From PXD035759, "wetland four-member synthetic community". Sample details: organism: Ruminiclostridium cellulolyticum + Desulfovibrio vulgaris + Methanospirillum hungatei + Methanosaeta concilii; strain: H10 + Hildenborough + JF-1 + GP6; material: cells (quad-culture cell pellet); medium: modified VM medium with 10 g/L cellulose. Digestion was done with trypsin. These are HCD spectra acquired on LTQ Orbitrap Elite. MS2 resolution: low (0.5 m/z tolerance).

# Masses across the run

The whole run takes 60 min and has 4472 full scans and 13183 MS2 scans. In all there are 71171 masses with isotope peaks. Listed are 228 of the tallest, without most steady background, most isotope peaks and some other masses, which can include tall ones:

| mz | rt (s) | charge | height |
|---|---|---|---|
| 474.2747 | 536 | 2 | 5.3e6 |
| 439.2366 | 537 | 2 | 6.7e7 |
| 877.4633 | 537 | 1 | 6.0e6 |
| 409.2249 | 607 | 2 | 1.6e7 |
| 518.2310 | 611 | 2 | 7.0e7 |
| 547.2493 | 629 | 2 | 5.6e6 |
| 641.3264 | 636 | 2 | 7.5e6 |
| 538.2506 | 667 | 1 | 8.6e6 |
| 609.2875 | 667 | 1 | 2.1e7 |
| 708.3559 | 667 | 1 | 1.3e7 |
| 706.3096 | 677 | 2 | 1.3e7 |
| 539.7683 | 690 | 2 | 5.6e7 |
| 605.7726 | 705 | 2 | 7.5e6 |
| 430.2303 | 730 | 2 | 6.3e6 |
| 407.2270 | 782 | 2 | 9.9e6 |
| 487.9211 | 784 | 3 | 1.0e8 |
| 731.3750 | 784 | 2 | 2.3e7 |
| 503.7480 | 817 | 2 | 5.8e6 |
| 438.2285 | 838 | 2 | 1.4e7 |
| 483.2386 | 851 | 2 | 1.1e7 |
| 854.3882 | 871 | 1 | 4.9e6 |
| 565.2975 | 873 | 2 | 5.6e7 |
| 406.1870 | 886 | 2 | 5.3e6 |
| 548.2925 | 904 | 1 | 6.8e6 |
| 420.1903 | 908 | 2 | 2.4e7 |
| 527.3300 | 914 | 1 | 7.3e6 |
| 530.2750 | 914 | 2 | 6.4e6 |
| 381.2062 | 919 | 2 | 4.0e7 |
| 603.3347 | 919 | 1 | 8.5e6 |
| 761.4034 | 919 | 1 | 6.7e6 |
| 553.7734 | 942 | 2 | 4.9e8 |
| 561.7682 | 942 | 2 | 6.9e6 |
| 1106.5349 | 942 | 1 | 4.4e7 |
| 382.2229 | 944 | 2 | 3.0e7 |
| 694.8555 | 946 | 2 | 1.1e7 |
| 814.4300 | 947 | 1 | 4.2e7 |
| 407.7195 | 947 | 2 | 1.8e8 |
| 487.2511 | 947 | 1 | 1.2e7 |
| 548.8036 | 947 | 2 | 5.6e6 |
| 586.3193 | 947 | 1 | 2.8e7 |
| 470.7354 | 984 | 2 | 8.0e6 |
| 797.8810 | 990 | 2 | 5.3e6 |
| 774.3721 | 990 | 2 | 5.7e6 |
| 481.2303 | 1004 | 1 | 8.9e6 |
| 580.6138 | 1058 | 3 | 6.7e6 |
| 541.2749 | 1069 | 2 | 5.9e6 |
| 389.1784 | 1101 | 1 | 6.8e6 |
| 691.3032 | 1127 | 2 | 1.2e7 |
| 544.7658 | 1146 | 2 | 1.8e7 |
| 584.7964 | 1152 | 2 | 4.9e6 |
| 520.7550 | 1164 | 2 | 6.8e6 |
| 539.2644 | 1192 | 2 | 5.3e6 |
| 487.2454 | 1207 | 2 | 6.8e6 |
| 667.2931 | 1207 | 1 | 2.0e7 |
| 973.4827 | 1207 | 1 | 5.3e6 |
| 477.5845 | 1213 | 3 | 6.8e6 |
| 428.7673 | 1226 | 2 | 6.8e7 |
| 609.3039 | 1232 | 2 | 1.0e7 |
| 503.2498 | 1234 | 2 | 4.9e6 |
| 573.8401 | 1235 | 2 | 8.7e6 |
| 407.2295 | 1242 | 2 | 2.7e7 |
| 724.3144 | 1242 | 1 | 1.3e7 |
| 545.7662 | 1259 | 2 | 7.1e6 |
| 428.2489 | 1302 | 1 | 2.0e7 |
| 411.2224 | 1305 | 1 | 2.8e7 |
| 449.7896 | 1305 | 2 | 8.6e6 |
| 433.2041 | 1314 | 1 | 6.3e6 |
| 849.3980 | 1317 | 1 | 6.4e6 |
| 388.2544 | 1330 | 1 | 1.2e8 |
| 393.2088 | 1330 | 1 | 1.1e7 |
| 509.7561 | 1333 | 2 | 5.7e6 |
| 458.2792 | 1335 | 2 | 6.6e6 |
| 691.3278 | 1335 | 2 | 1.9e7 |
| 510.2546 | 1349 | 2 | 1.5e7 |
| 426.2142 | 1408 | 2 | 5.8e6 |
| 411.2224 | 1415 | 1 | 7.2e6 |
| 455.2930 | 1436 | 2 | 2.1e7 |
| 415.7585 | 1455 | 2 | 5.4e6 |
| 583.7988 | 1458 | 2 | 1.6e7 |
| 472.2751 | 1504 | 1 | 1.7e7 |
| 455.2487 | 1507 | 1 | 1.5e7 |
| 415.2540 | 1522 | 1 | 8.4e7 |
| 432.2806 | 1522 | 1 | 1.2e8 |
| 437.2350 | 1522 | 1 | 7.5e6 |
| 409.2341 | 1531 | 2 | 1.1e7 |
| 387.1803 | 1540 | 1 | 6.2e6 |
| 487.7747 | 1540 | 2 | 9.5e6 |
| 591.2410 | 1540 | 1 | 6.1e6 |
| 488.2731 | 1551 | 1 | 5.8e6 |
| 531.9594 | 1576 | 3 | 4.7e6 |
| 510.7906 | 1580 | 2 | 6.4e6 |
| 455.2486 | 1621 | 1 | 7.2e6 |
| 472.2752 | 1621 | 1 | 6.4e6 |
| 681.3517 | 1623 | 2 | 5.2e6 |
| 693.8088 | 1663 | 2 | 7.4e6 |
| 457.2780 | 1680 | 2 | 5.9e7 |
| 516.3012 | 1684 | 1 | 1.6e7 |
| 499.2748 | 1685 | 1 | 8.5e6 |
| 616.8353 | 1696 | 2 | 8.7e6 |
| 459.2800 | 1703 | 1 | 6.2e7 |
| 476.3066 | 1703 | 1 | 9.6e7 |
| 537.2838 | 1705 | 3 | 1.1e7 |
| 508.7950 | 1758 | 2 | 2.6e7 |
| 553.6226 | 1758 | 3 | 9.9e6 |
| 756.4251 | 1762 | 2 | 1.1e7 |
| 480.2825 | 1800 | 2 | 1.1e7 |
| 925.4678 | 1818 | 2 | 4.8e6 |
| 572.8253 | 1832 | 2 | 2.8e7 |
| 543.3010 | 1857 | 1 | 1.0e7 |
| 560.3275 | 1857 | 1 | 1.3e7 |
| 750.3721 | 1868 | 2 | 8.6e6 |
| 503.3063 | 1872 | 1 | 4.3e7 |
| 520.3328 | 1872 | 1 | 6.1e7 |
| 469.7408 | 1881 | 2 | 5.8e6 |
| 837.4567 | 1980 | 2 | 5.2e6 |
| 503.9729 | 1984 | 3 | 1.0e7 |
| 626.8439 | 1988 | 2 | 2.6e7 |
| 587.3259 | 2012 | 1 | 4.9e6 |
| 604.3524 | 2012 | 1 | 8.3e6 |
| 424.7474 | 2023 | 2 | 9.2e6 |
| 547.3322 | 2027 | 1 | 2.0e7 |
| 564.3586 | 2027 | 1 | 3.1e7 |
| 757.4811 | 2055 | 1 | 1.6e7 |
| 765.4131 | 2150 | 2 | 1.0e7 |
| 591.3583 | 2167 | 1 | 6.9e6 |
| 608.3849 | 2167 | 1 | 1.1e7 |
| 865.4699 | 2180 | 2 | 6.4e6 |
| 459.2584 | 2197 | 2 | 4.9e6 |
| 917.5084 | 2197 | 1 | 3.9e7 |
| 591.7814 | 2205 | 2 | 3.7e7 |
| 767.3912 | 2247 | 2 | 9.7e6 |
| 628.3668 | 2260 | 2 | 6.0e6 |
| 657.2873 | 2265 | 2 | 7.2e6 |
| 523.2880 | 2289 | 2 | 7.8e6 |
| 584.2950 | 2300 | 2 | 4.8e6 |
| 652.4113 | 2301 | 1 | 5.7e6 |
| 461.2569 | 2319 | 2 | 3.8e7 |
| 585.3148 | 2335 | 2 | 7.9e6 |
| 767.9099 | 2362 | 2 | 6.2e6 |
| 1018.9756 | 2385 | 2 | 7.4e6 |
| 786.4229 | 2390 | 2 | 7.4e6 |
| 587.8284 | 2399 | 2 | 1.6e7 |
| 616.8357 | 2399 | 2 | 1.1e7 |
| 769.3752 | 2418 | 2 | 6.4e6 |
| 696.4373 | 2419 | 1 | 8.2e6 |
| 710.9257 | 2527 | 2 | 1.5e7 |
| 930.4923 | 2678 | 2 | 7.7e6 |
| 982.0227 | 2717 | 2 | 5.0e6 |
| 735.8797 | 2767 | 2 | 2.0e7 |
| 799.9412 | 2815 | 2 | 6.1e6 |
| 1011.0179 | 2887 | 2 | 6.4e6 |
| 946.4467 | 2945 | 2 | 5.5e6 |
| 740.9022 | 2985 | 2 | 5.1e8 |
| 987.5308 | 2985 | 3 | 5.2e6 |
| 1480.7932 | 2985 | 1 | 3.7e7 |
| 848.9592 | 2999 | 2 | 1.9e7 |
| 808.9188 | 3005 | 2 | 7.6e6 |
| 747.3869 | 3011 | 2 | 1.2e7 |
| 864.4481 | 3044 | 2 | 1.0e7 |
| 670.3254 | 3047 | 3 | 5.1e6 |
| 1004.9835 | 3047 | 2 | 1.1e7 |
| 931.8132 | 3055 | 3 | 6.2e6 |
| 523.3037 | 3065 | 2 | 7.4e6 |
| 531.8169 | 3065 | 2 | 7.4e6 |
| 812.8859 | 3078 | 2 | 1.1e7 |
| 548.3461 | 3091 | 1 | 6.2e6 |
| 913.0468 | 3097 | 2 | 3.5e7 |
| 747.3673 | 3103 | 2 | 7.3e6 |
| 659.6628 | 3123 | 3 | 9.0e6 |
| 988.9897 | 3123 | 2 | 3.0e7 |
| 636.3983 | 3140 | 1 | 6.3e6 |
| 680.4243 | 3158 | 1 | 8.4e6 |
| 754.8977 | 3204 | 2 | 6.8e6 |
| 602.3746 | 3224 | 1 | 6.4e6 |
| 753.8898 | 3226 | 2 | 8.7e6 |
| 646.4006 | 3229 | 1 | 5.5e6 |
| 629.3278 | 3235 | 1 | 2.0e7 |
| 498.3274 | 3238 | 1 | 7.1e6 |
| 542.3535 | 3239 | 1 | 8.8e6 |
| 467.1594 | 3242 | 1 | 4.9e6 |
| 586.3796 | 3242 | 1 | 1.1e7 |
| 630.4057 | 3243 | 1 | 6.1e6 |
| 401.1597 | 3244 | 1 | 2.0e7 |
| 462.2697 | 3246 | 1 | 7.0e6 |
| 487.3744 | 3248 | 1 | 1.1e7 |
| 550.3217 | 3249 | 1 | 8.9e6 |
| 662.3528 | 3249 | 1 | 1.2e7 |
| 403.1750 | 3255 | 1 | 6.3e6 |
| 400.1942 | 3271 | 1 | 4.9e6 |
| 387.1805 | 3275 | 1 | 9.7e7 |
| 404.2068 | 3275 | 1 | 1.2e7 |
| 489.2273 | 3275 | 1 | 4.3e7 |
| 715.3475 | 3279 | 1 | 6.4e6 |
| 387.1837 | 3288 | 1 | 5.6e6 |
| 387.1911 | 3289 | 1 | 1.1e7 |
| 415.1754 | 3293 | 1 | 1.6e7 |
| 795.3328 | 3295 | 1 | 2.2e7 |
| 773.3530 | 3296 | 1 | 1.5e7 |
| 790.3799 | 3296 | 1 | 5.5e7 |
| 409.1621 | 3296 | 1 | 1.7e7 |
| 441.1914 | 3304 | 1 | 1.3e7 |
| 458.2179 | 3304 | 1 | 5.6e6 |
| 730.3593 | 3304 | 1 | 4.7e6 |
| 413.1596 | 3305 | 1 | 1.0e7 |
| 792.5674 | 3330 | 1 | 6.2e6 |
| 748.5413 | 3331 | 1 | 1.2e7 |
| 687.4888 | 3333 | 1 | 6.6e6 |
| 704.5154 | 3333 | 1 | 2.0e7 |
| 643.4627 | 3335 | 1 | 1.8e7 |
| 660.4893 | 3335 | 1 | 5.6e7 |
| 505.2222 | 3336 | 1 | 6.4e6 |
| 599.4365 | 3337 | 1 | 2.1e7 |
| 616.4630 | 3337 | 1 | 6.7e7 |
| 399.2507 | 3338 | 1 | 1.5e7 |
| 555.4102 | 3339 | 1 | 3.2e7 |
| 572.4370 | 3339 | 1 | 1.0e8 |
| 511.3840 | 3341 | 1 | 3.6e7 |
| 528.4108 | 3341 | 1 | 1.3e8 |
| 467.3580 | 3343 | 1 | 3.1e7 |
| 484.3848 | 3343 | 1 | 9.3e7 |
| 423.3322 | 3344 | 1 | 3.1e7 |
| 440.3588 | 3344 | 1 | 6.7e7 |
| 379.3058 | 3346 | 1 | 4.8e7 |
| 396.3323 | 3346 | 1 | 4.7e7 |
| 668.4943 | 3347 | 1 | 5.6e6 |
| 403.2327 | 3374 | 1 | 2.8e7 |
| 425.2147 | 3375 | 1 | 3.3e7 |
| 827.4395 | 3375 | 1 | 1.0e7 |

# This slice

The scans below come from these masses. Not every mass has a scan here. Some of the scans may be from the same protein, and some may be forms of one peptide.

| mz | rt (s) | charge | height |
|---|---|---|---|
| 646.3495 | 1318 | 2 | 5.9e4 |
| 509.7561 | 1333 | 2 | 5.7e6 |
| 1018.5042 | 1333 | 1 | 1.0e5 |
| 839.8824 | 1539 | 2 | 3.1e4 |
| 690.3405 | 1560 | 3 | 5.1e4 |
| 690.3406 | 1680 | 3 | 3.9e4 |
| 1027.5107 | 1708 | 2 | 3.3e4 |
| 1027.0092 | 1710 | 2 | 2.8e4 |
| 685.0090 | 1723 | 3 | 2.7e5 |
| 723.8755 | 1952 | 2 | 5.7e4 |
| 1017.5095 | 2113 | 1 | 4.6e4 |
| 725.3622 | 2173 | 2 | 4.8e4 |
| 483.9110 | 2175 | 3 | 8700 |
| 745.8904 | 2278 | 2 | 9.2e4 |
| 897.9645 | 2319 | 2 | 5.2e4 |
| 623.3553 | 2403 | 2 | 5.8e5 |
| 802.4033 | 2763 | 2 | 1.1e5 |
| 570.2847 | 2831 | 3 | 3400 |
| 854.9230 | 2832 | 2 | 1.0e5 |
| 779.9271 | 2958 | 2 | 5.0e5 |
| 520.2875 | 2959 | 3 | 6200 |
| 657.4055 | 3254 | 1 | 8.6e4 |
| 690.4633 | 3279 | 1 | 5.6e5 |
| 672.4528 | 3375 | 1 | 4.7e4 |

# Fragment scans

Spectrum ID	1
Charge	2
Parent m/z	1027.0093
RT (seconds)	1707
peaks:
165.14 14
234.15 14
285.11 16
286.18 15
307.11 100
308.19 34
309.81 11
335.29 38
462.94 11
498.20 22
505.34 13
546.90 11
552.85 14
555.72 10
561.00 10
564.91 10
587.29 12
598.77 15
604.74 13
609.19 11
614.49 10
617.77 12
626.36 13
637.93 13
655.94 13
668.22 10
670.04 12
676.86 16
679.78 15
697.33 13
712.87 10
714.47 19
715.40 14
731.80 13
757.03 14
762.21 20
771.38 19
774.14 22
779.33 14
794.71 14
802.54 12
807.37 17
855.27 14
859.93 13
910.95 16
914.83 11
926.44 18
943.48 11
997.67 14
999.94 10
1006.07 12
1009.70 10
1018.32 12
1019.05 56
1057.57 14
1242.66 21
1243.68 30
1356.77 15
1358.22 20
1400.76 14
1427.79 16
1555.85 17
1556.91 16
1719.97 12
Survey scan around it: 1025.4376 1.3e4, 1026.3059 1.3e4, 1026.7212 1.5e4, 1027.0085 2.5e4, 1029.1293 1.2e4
What it could be:
1. MANLRENINSVNAQYTSK 98%
Source protein: Phage shock protein A, PspA (Ccel_0025, B8I3T6)
Fragment ions: 234.15 (y2), 335.29 (y3), 498.20 (y4), 626.36 (y5), 997.67 (y9), 715.40 (b6), 1242.66 (b11), 1356.77 (b12), 1427.79 (b13), 714.47 (b13++), 1555.85 (b14), 1719.97 (y15-NH3), 670.04 (y12++ or b12-H2O++), 697.33 (y6 or b6-H2O), 1018.32 (p-H2O++), 1556.91 (b14 isotope)

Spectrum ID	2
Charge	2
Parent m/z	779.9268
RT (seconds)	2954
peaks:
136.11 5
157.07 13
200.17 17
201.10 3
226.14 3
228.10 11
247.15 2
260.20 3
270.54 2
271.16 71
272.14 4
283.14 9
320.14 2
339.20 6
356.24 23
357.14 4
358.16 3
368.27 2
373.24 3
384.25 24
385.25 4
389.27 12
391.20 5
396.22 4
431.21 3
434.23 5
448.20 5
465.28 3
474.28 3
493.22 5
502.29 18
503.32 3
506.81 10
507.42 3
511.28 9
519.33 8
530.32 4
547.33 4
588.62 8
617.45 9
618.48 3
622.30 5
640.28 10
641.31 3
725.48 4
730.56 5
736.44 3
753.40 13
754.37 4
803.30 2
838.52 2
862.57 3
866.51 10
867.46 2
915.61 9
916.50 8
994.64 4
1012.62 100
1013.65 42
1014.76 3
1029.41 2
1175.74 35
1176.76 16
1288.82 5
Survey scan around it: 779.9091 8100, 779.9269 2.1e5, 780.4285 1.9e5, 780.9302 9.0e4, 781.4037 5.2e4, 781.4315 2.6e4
What it could be:
1. GVNIYPGQIDEILK 99%
Source protein: Phenylacetate-coenzyme A ligase (Ccel_1392, B8I1E8)
Fragment ions: 260.20 (y2), 373.24 (y3), 502.29 (y4), 617.45 (y5), 730.56 (y6), 915.61 (y8), 1012.62 (y9), 506.81 (y9++), 1175.74 (y10), 588.62 (y10++), 1288.82 (y11), 157.07 (b2), 271.16 (b3), 384.25 (b4), 547.33 (b5), 994.64 (y9-H2O), 530.32 (b5-NH3), 519.33 (a5), 356.24 (a4 or y3-NH3), 136.11 (immonium Y), 385.25 (b4 isotope), 503.32 (y4 isotope), 618.48 (y5 isotope), 1013.65 (y9 isotope), 1176.76 (y10 isotope)

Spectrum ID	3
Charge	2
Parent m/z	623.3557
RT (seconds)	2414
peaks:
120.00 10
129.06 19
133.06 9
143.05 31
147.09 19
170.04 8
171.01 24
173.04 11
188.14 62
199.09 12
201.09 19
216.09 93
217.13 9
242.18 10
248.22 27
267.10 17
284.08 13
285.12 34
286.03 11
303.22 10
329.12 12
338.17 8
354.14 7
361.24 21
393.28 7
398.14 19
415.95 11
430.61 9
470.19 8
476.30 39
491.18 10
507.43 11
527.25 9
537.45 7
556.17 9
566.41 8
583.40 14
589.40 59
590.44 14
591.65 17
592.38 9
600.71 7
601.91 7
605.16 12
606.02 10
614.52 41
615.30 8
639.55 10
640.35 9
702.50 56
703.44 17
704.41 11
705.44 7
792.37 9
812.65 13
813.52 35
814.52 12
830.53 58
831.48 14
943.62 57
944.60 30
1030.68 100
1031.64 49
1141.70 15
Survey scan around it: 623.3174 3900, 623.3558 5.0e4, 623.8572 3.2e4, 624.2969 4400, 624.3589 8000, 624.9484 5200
What it could be:
1. NTSLQILDITK 99%
Source protein: NLP/P60 protein (Ccel_0747, B8I7W8)
Fragment ions: 147.09 (y1), 248.22 (y2), 361.24 (y3), 476.30 (y4), 589.40 (y5), 702.50 (y6), 830.53 (y7), 415.95 (y7++), 943.62 (y8), 1030.68 (y9), 566.41 (y10++), 216.09 (b2), 303.22 (b3), 129.06 (y1-H2O), 813.52 (y7-NH3), 199.09 (b2-NH3), 285.12 (b3-H2O), 398.14 (b4-H2O), 527.25 (b5-NH3), 188.14 (a2), 614.52 (p-H2O++), 590.44 (y5 isotope), 703.44 (y6 isotope), 814.52 (y7-NH3 isotope), 831.48 (y7 isotope), 944.60 (y8 isotope), 1031.64 (y9 isotope)

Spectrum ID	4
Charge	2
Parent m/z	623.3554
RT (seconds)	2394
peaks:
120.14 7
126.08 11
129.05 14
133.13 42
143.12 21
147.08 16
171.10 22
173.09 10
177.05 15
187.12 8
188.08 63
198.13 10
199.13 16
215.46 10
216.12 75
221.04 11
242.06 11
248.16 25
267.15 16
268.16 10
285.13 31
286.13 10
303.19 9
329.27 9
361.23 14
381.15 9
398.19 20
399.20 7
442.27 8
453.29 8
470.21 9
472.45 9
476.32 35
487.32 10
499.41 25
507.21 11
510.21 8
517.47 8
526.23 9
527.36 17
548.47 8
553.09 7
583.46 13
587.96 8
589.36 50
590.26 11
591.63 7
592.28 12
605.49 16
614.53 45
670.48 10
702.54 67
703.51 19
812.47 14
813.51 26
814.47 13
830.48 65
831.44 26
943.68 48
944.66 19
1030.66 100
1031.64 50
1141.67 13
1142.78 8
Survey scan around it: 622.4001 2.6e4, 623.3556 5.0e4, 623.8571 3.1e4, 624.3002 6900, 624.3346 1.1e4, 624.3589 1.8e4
Same precursor as scan 3 and at about the same time. The peaks in common include that scan's y2, y3, y4, y5, y6, y7, y8 and y9.
What it could be:
1. NTSLQILDITK 99%
Source protein: NLP/P60 protein (Ccel_0747, B8I7W8)
Fragment ions: 147.08 (y1), 248.16 (y2), 361.23 (y3), 476.32 (y4), 589.36 (y5), 702.54 (y6), 830.48 (y7), 943.68 (y8), 472.45 (y8++), 1030.66 (y9), 216.12 (b2), 303.19 (b3), 129.05 (y1-H2O), 812.47 (y7-H2O), 813.51 (y7-NH3), 198.13 (b2-H2O), 199.13 (b2-NH3), 285.13 (b3-H2O), 398.19 (b4-H2O), 526.23 (b5-H2O), 527.36 (b5-NH3), 188.08 (a2), 614.53 (p-H2O++), 590.26 (y5 isotope), 703.51 (y6 isotope), 814.47 (y7-NH3 isotope), 831.44 (y7 isotope), 944.66 (y8 isotope), 1031.64 (y9 isotope)

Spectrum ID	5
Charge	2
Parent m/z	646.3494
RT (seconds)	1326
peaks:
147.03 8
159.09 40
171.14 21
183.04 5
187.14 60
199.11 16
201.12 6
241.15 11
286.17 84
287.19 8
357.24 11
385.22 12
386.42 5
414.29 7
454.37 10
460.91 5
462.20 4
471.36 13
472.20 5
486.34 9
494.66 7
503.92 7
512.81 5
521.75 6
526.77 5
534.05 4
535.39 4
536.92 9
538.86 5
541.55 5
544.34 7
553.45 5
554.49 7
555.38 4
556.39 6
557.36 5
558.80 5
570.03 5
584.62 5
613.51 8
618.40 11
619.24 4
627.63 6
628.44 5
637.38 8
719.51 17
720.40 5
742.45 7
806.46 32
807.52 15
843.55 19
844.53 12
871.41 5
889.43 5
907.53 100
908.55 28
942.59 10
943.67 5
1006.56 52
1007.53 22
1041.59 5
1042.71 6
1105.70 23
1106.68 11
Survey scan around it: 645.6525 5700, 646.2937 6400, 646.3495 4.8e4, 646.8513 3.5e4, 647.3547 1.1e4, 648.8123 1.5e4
What it could be:
1. SVVVTSTM(ox)GPGIK 99%
Source protein: Large ribosomal subunit protein uL1 (rplA, B8I5M9)
Fragment ions: 147.03 (y1), 414.29 (y4), 471.36 (y5), 618.40 (y6), 719.51 (y7), 806.46 (y8), 907.53 (y9), 1006.56 (y10), 503.92 (y10++), 1105.70 (y11), 553.45 (y11++), 187.14 (b2), 286.17 (b3), 385.22 (b4), 486.34 (b5), 889.43 (y9-H2O), 159.09 (a2), 357.24 (a4), 454.37 (y9++ or y5-NH3), 637.38 (p-H2O++), 472.20 (y5 isotope), 619.24 (y6 isotope), 720.40 (y7 isotope), 807.52 (y8 isotope), 908.55 (y9 isotope), 1007.53 (y10 isotope), 1106.68 (y11 isotope)

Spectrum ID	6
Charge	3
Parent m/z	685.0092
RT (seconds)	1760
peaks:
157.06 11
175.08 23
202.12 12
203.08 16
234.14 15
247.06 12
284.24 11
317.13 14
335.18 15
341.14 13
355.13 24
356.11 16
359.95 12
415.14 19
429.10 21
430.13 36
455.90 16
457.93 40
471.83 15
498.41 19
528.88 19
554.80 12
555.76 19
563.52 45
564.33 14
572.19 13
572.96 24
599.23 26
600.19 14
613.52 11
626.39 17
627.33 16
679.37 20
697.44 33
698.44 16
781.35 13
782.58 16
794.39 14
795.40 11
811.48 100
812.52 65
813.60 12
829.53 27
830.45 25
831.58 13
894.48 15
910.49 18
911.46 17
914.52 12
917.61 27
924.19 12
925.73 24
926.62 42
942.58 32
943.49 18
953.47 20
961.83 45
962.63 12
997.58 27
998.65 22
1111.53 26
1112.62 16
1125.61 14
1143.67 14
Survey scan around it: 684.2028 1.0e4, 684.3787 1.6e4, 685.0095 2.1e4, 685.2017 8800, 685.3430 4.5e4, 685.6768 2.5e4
The same neutral mass as scan 1, at another charge. Recurring here: that scan's y2, y3, y4, y5 and y9.
What it could be:
1. MANLRENINSVNAQYTSK 99%
Source protein: Phage shock protein A, PspA (Ccel_0025, B8I3T6)
Fragment ions: 234.14 (y2), 335.18 (y3), 498.41 (y4), 626.39 (y5), 697.44 (y6), 811.48 (y7), 455.90 (y8++), 997.58 (y9), 1111.53 (y10), 961.83 (y17++), 203.08 (b2), 317.13 (b3), 829.53 (b7), 942.58 (b8), 471.83 (b8++), 528.88 (b9++), 1143.67 (b10), 1125.61 (b10-H2O), 563.52 (b10-H2O++), 175.08 (a2), 910.49 (y8 or b16++), 943.49 (b8 isotope), 998.65 (y9 isotope), 1112.62 (y10 isotope)

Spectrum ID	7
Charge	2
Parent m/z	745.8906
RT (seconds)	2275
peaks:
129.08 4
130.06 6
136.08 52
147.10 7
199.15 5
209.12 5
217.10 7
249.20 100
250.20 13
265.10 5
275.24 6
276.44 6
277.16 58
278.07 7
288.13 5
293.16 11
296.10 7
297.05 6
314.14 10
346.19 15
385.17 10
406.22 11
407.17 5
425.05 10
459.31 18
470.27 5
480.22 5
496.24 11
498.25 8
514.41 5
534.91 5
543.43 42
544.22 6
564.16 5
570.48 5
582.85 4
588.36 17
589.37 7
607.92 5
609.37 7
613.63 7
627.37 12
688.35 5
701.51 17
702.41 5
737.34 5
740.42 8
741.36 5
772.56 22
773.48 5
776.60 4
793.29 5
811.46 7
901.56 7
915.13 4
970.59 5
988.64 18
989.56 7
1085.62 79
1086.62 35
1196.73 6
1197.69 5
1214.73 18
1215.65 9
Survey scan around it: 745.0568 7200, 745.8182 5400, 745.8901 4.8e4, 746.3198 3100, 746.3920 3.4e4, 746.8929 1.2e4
What it could be:
1. LYEPSEALELAQK 99%
Source protein: Large ribosomal subunit protein uL1 (rplA, B8I5M9)
Fragment ions: 147.10 (y1), 275.24 (y2), 346.19 (y3), 459.31 (y4), 588.36 (y5), 701.51 (y6), 772.56 (y7), 901.56 (y8), 988.64 (y9), 1085.62 (y10), 543.43 (y10++), 1214.73 (y11), 607.92 (y11++), 277.16 (b2), 406.22 (b3), 129.08 (y1-H2O), 130.06 (y1-NH3), 970.59 (y9-H2O), 1196.73 (y11-H2O), 249.20 (a2), 136.08 (immonium Y), 589.37 (y5 isotope), 702.41 (y6 isotope), 773.48 (y7 isotope), 989.56 (y9 isotope), 1086.62 (y10 isotope), 1215.65 (y11 isotope)

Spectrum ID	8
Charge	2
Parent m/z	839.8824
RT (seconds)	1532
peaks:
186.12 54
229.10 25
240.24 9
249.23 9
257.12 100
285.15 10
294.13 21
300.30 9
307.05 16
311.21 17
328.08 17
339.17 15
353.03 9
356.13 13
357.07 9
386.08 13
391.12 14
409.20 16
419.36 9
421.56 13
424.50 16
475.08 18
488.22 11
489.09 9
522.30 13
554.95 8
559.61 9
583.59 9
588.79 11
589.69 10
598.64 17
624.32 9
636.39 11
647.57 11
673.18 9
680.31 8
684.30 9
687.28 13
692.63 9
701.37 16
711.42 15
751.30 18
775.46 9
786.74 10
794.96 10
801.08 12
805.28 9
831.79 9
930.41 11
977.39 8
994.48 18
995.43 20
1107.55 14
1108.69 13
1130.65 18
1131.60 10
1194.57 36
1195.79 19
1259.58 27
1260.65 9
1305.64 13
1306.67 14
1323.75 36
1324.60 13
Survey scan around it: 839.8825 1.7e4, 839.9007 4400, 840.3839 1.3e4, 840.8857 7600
What it could be:
1. ANAVESLNQ(deam)DNLDM(ox)K 70%
2. ANAVESLN(deam)QDNLDM(ox)K 30%
The site of the modification is ambiguous.
Source protein: Phage shock protein A, PspA (Ccel_0025, B8I3T6)
Fragment ions (top candidate): 294.13 (y2), 409.20 (y3), 522.30 (y4), 636.39 (y5), 751.30 (y6), 994.48 (y8), 1107.55 (y9), 1194.57 (y10), 1323.75 (y11), 186.12 (b2), 257.12 (b3), 356.13 (b4), 977.39 (y8-NH3), 339.17 (b4-NH3), 229.10 (a3), 1324.60 (y11 isotope)

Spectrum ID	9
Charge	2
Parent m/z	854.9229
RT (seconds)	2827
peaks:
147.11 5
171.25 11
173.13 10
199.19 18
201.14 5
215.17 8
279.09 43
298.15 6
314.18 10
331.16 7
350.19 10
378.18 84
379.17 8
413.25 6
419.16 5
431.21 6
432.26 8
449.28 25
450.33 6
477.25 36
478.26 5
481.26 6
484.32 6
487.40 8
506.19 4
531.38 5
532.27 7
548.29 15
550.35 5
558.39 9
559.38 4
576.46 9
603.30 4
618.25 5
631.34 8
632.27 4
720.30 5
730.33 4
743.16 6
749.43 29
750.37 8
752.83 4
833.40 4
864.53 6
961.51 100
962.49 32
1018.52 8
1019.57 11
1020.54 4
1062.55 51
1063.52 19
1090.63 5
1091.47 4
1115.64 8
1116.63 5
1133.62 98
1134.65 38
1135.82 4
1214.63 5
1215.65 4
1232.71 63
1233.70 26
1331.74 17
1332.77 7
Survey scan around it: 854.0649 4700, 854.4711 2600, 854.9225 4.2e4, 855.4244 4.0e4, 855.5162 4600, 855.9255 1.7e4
What it could be:
1. YDVVVATPDMMGVVGR 99%
Source protein: Large ribosomal subunit protein uL1 (rplA, B8I5M9)
Fragment ions: 331.16 (y3), 487.40 (y5), 618.25 (y6), 749.43 (y7), 864.53 (y8), 961.51 (y9), 481.26 (y9++), 1062.55 (y10), 1133.62 (y11), 1232.71 (y12), 1331.74 (y13), 279.09 (b2), 378.18 (b3), 477.25 (b4), 576.46 (b5), 215.17 (y2-NH3), 314.18 (y3-NH3), 413.25 (y4-NH3), 1115.64 (y11-H2O), 1214.63 (y12-H2O), 730.33 (b7-H2O), 350.19 (a3), 449.28 (a4), 548.29 (a5), 558.39 (b5-H2O or y11-H2O++), 379.17 (b3 isotope), 478.26 (b4 isotope), 750.37 (y7 isotope), 962.49 (y9 isotope), 1063.52 (y10 isotope), 1134.65 (y11 isotope), 1233.70 (y12 isotope), 1332.77 (y13 isotope)

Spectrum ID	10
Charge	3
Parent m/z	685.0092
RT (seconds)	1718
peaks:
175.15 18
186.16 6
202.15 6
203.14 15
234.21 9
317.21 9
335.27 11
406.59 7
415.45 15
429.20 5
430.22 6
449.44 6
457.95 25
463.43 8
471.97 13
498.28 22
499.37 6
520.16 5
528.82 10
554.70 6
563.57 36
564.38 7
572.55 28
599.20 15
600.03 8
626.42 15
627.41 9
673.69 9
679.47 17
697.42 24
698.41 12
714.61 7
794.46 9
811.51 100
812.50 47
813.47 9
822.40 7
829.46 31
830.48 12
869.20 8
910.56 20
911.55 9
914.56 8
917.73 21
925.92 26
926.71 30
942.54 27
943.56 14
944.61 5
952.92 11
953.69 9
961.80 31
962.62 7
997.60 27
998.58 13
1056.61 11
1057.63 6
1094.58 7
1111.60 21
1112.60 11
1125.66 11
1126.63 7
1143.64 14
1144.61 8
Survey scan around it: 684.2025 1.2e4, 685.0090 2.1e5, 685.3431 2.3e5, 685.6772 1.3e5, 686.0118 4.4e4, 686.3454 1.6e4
The same precursor as scan 6. Shared peaks include that scan's y3, y4, y5, y6, y7, y9, y10 and y17++.
What it could be:
1. MANLRENINSVNAQYTSK 99%
Source protein: Phage shock protein A, PspA (Ccel_0025, B8I3T6)
Fragment ions: 234.21 (y2), 335.27 (y3), 498.28 (y4), 626.42 (y5), 697.42 (y6), 811.51 (y7), 910.56 (y8), 997.60 (y9), 1111.60 (y10), 869.20 (y15++), 925.92 (y16++), 961.80 (y17++), 203.14 (b2), 317.21 (b3), 430.22 (b4), 829.46 (b7), 415.45 (b7++), 942.54 (b8), 471.97 (b8++), 1056.61 (b9), 528.82 (b9++), 1143.64 (b10), 572.55 (b10++), 714.61 (b13++), 794.46 (y7-NH3), 1094.58 (y10-NH3), 186.16 (b2-NH3), 563.57 (b10-H2O++), 175.15 (a2), 914.56 (a8), 830.48 (b7 isotope), 911.55 (y8 isotope), 943.56 (b8 isotope), 998.58 (y9 isotope), 1057.63 (b9 isotope), 1112.60 (y10 isotope), 1144.61 (b10 isotope)

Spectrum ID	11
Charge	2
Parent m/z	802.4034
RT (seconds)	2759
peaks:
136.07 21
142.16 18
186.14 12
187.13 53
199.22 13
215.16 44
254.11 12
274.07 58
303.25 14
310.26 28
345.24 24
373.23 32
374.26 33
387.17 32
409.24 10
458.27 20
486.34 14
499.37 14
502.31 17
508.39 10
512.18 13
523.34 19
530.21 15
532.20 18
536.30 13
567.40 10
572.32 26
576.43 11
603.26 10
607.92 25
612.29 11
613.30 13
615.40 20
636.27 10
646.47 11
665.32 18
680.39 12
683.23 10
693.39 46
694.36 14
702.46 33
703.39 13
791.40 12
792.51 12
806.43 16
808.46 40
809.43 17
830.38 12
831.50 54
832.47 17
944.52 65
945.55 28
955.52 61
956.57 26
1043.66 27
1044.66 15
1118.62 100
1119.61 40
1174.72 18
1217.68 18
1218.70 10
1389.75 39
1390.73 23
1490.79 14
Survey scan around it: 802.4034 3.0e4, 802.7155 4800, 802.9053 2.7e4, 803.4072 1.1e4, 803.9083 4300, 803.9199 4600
What it could be:
1. ITGDVYFDGLNVYK 99%
Source protein: Phosphate ABC transporter, ATPase subunit (Ccel_2104, B8I416)
Fragment ions: 310.26 (y2), 409.24 (y3), 523.34 (y4), 636.27 (y5), 693.39 (y6), 808.46 (y7), 955.52 (y8), 1118.62 (y9), 1217.68 (y10), 1389.75 (y12), 1490.79 (y13), 215.16 (b2), 387.17 (b4), 486.34 (b5), 791.40 (y7-NH3), 254.11 (b3-H2O), 187.13 (a2), 458.27 (a5), 136.07 (immonium Y), 694.36 (y6 isotope), 809.43 (y7 isotope), 956.57 (y8 isotope), 1119.61 (y9 isotope), 1218.70 (y10 isotope), 1390.73 (y12 isotope)

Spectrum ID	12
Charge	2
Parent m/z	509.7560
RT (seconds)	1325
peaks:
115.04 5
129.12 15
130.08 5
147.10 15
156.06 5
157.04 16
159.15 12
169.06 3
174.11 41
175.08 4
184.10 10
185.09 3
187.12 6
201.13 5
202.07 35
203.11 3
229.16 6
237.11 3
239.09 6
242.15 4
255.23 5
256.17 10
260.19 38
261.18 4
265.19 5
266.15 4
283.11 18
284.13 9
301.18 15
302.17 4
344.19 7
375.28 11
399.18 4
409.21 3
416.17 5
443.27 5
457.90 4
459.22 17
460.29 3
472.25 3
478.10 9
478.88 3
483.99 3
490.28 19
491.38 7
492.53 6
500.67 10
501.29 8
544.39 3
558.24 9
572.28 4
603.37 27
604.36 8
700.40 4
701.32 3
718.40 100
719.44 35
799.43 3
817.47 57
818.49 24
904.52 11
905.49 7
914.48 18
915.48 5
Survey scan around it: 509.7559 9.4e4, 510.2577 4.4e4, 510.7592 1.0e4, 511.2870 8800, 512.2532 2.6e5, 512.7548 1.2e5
What it could be:
1. NSVDIDDIK 99%
Source protein: Phenylacetate-coenzyme A ligase (Ccel_1392, B8I1E8)
Fragment ions: 147.10 (y1), 260.19 (y2), 375.28 (y3), 490.28 (y4), 603.37 (y5), 718.40 (y6), 817.47 (y7), 409.21 (y7++), 904.52 (y8), 202.07 (b2), 301.18 (b3), 416.17 (b4), 129.12 (y1-H2O), 242.15 (y2-H2O), 472.25 (y4-H2O), 700.40 (y6-H2O), 799.43 (y7-H2O), 184.10 (b2-H2O), 283.11 (b3-H2O), 399.18 (b4-NH3), 174.11 (a2), 500.67 (p-H2O++), 491.38 (y4 isotope), 604.36 (y5 isotope), 719.44 (y6 isotope), 818.49 (y7 isotope), 905.49 (y8 isotope)

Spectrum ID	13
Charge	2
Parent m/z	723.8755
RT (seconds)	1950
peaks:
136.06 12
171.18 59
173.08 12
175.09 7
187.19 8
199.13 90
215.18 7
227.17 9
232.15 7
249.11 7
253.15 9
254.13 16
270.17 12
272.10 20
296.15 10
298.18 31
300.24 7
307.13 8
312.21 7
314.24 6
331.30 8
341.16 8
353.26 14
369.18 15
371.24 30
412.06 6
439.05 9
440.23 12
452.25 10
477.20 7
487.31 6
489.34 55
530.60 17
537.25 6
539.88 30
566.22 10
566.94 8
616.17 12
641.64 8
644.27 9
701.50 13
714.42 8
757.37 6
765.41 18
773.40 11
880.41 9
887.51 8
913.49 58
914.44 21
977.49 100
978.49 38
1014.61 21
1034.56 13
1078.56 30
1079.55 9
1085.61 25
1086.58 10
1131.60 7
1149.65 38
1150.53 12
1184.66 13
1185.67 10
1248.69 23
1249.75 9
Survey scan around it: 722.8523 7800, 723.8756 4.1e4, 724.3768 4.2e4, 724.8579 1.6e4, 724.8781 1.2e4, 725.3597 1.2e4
What it could be:
1. VVVATPDMM(ox)GVVGR 60%
2. VVVATPDM(ox)MGVVGR 40%
The site of the modification is ambiguous.
Source protein: Large ribosomal subunit protein uL1 (rplA, B8I5M9)
Fragment ions (top candidate): 175.09 (y1), 232.15 (y2), 331.30 (y3), 487.31 (y5), 765.41 (y7), 880.41 (y8), 977.49 (y9), 489.34 (y9++), 1078.56 (y10), 539.88 (y10++), 1149.65 (y11), 1248.69 (y12), 199.13 (b2), 298.18 (b3), 369.18 (b4), 215.18 (y2-NH3), 314.24 (y3-NH3), 1131.60 (y11-H2O), 452.25 (b5-H2O), 171.18 (a2), 270.17 (a3), 978.49 (y9 isotope), 1079.55 (y10 isotope), 1150.53 (y11 isotope), 1249.75 (y12 isotope)

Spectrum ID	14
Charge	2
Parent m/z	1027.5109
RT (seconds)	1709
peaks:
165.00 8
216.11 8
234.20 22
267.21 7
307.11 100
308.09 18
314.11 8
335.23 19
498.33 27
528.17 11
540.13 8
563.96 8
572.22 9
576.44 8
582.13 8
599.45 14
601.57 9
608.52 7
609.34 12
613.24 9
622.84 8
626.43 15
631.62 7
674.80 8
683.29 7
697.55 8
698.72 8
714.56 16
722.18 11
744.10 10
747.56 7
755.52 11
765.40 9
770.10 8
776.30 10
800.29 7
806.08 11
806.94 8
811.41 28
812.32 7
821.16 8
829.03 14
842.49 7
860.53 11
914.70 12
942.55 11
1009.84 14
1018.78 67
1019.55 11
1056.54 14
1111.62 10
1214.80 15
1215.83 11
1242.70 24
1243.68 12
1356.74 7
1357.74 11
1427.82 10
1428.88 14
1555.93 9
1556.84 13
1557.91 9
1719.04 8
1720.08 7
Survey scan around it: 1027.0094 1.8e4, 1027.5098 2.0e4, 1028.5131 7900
What it could be:
1. MANLRENINSVNAQYTSK via the M+1 peak 99%
Source protein: Phage shock protein A, PspA (Ccel_0025, B8I3T6)
Fragment ions: 234.20 (y2), 335.23 (y3), 498.33 (y4), 626.43 (y5), 1111.62 (y10), 942.55 (b8), 1056.54 (b9), 1242.70 (b11), 1356.74 (b12), 1427.82 (b13), 714.56 (b13++), 1555.93 (b14), 216.11 (y2-H2O), 608.52 (y5-H2O), 609.34 (y5-NH3), 811.41 (y7 or b7-H2O), 1243.68 (b11 isotope)

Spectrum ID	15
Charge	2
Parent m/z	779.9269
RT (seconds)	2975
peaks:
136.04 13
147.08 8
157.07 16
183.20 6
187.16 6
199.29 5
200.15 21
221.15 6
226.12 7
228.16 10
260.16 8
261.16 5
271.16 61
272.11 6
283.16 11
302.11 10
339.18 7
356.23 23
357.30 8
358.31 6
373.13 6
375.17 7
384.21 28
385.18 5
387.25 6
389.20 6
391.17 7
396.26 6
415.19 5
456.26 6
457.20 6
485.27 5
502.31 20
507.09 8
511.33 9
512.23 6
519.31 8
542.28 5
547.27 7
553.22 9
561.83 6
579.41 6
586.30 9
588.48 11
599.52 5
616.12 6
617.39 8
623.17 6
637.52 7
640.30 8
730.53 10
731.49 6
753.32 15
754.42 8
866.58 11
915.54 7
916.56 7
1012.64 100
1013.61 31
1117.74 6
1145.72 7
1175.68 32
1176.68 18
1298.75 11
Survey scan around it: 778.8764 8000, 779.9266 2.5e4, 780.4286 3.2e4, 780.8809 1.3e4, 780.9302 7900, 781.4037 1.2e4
The same precursor as scan 2 and at about the same time. The peaks in common include that scan's y4, y5, y6, y8, y9, y9++, y10 and y10++.
What it could be:
1. GVNIYPGQIDEILK 99%
Source protein: Phenylacetate-coenzyme A ligase (Ccel_1392, B8I1E8)
Fragment ions: 147.08 (y1), 260.16 (y2), 373.13 (y3), 502.31 (y4), 617.39 (y5), 730.53 (y6), 915.54 (y8), 1012.64 (y9), 507.09 (y9++), 1175.68 (y10), 588.48 (y10++), 157.07 (b2), 271.16 (b3), 384.21 (b4), 547.27 (b5), 485.27 (y4-NH3), 519.31 (a5), 356.23 (a4 or y3-NH3), 136.04 (immonium Y), 385.18 (b4 isotope), 731.49 (y6 isotope), 1013.61 (y9 isotope), 1176.68 (y10 isotope)

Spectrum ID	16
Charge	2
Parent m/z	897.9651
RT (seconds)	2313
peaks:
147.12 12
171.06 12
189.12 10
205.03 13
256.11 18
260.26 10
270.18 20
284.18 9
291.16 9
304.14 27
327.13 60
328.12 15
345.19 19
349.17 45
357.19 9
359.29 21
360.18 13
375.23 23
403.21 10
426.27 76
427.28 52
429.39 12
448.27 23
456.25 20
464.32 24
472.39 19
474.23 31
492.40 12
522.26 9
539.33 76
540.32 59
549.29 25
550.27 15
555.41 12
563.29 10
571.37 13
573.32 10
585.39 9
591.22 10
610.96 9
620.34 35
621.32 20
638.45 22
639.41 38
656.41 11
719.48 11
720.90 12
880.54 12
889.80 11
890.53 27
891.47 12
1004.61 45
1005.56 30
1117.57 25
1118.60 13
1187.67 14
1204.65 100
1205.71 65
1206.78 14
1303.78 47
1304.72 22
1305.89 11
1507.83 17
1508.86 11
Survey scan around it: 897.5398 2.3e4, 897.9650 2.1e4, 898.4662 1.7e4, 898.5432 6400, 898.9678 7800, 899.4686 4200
What it could be:
1. STVGFVSLNGNVATVSDK 99%
Source protein: S-layer domain protein (Ccel_0275, B8I582)
Fragment ions: 147.12 (y1), 349.17 (y3), 448.27 (y4), 549.29 (y5), 620.34 (y6), 719.48 (y7), 890.53 (y9), 1004.61 (y10), 1117.57 (y11), 1204.65 (y12), 1303.78 (y13), 1507.83 (y15), 189.12 (b2), 345.19 (b4), 492.40 (b5), 591.22 (b6), 1187.67 (y12-NH3), 171.06 (b2-H2O), 270.18 (b3-H2O), 327.13 (b4-H2O), 474.23 (b5-H2O), 573.32 (b6-H2O), 260.26 (a3), 464.32 (a5), 563.29 (a6), 891.47 (y9 isotope), 1005.56 (y10 isotope), 1118.60 (y11 isotope), 1205.71 (y12 isotope), 1304.72 (y13 isotope), 1508.86 (y15 isotope)

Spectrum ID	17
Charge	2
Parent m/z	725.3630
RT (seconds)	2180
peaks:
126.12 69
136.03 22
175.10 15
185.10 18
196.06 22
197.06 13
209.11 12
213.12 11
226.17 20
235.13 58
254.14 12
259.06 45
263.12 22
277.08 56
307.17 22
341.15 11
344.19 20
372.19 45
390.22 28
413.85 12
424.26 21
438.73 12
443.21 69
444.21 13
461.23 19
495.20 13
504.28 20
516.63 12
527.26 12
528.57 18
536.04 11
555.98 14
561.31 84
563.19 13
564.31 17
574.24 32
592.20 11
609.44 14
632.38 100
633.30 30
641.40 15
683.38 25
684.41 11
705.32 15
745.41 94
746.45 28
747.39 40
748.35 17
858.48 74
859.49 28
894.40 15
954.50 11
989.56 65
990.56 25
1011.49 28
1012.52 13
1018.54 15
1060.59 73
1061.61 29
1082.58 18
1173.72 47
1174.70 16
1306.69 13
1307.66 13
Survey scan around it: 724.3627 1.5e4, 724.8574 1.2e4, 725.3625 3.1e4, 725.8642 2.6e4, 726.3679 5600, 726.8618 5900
What it could be:
1. EM(ox)IAMLLAGGQGSR 99%
Source protein: Glucose-1-phosphate adenylyltransferase (glgC, Q9L385)
Fragment ions: 175.10 (y1), 504.28 (y5), 561.31 (y6), 632.38 (y7), 745.41 (y8), 858.48 (y9), 989.56 (y10), 495.20 (y10++), 1060.59 (y11), 1173.72 (y12), 277.08 (b2), 390.22 (b3), 461.23 (b4), 592.20 (b5), 705.32 (b6), 259.06 (b2-H2O), 372.19 (b3-H2O), 443.21 (b4-H2O), 574.24 (b5-H2O), 564.31 (a5), 444.21 (b4-H2O isotope), 633.30 (y7 isotope), 746.45 (y8 isotope), 859.49 (y9 isotope), 990.56 (y10 isotope), 1061.61 (y11 isotope), 1174.70 (y12 isotope)

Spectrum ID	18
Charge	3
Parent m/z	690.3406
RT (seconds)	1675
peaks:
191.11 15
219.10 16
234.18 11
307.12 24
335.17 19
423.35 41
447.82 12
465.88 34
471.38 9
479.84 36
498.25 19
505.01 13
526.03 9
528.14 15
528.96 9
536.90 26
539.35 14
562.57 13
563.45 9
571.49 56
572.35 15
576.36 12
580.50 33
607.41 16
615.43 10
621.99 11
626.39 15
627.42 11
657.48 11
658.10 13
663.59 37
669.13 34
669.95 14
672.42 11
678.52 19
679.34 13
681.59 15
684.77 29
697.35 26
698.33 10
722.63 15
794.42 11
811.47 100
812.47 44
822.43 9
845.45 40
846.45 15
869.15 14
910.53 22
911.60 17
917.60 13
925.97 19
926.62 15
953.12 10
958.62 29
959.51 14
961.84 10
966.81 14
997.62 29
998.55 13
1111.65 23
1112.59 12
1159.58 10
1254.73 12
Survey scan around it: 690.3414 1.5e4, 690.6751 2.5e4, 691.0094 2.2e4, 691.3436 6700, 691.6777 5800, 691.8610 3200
Compared with scan 6, this peptide measures about 15.99 Da heavier. The peaks in common include that scan's y2, y3, y4, y5, y6, y7, y9 and y10. Moved by the same mass, divided by the ion's charge: that scan's b2 to 219.10, b7 to 845.45, b8 to 958.62, b8++ to 479.84, b9++ to 536.90.
What it could be:
1. M(ox)ANLRENINSVNAQYTSK 99%
Source protein: Phage shock protein A, PspA (Ccel_0025, B8I3T6)
Fragment ions: 234.18 (y2), 335.17 (y3), 498.25 (y4), 626.39 (y5), 697.35 (y6), 811.47 (y7), 910.53 (y8), 997.62 (y9), 1111.65 (y10), 869.15 (y15++), 925.97 (y16++), 219.10 (b2), 845.45 (b7), 423.35 (b7++), 958.62 (b8), 479.84 (b8++), 536.90 (b9++), 1159.58 (b10), 580.50 (b10++), 722.63 (b13++), 794.42 (y7-NH3), 571.49 (b10-H2O++), 191.11 (a2), 961.84 (y17++ or b17++), 684.77 (p-H2O+++), 698.33 (y6 isotope), 846.45 (b7 isotope), 911.60 (y8 isotope), 959.51 (b8 isotope), 998.55 (y9 isotope), 1112.59 (y10 isotope)

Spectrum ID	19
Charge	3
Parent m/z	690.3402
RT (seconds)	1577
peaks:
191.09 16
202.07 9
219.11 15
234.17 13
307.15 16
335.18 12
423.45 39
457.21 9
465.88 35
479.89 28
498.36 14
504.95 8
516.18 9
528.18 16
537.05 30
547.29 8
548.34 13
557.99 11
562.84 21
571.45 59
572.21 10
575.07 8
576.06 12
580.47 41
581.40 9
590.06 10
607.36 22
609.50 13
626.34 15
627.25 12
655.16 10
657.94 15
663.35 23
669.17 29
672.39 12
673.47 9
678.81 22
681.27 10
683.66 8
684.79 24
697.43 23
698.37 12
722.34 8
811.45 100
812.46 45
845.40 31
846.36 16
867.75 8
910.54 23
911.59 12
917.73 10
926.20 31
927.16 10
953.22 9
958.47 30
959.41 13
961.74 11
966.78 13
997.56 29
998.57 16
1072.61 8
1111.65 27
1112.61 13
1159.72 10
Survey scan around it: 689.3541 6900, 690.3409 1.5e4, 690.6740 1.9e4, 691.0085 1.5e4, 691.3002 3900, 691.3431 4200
The same precursor as scan 18, but 2 min earlier. Recurring here: scan 18's y4, y5, y6, y7, y8, y9, y10 and y16++.
What it could be:
1. M(ox)ANLRENINSVNAQYTSK 99%
Source protein: Phage shock protein A, PspA (Ccel_0025, B8I3T6)
Fragment ions: 234.17 (y2), 335.18 (y3), 498.36 (y4), 626.34 (y5), 697.43 (y6), 811.45 (y7), 910.54 (y8), 997.56 (y9), 1111.65 (y10), 926.20 (y16++), 961.74 (y17++), 219.11 (b2), 845.40 (b7), 423.45 (b7++), 958.47 (b8), 479.89 (b8++), 1072.61 (b9), 537.05 (b9++), 1159.72 (b10), 580.47 (b10++), 722.34 (b13++), 571.45 (b10-H2O++), 191.09 (a2), 698.37 (y6 isotope), 846.36 (b7 isotope), 911.59 (y8 isotope), 959.41 (b8 isotope), 998.57 (y9 isotope), 1112.61 (y10 isotope)

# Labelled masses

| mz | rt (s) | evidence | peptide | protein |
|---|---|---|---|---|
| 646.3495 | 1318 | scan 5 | SVVVTSTM(ox)GPGIK | rplA |
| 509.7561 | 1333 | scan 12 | NSVDIDDIK | Phenylacetate-coenzyme A ligase (B8I1E8) |
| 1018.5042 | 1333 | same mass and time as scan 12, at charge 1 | NSVDIDDIK | Phenylacetate-coenzyme A ligase (B8I1E8) |
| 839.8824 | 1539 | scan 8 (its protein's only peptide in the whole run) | ANAVESLNQ(deam)DNLDM(ox)K (site uncertain) | Phage shock protein A, PspA (B8I3T6) (rests on one peptide) |
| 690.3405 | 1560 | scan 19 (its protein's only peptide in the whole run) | M(ox)ANLRENINSVNAQYTSK | Phage shock protein A, PspA (B8I3T6) (rests on one peptide) |
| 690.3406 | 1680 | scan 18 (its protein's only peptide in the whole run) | M(ox)ANLRENINSVNAQYTSK | Phage shock protein A, PspA (B8I3T6) (rests on one peptide) |
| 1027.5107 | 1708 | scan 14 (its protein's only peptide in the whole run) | MANLRENINSVNAQYTSK via the M+1 peak | Phage shock protein A, PspA (B8I3T6) (rests on one peptide) |
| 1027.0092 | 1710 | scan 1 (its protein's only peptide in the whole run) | MANLRENINSVNAQYTSK | Phage shock protein A, PspA (B8I3T6) (rests on one peptide) |
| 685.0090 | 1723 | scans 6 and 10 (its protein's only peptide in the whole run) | MANLRENINSVNAQYTSK | Phage shock protein A, PspA (B8I3T6) (rests on one peptide) |
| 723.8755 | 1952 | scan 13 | VVVATPDMM(ox)GVVGR (site uncertain) | rplA |
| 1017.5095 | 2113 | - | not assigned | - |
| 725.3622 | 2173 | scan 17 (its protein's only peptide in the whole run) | EM(ox)IAMLLAGGQGSR | glgC (rests on one peptide) |
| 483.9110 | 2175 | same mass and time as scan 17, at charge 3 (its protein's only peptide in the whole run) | EM(ox)IAMLLAGGQGSR | glgC (rests on one peptide) |
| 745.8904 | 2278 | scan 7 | LYEPSEALELAQK | rplA |
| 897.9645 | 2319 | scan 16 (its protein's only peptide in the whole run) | STVGFVSLNGNVATVSDK | S-layer domain protein (B8I582) (rests on one peptide) |
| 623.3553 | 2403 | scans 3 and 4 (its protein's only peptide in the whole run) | NTSLQILDITK | NLP/P60 protein (B8I7W8) (rests on one peptide) |
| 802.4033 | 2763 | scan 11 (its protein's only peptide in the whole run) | ITGDVYFDGLNVYK | Phosphate ABC transporter, ATPase subunit (B8I416) (rests on one peptide) |
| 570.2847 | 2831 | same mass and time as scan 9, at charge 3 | YDVVVATPDMMGVVGR | rplA |
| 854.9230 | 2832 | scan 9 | YDVVVATPDMMGVVGR | rplA |
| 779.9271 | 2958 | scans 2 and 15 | GVNIYPGQIDEILK | Phenylacetate-coenzyme A ligase (B8I1E8) |
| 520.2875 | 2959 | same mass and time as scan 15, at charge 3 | GVNIYPGQIDEILK | Phenylacetate-coenzyme A ligase (B8I1E8) |
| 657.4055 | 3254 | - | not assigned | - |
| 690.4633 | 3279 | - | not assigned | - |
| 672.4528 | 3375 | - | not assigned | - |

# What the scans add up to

- Scans 1, 6, 8, 10, 14, 18 and 19: 2 peptides of Phage shock protein A, PspA (Ccel_0025, B8I3T6). These scans cover residues 147-164 and 189-203 of its 243 residues.
- Scans 2, 12 and 15: 2 peptides of Phenylacetate-coenzyme A ligase (Ccel_1392, B8I1E8). These scans cover residues 30-38 and 319-332 of its 413 residues.
- Scans 5, 7, 9 and 13: 4 peptides of Large ribosomal subunit protein uL1 (rplA, B8I5M9). These scans cover residues 19-31, 111-126 and 211-223 of its 230 residues.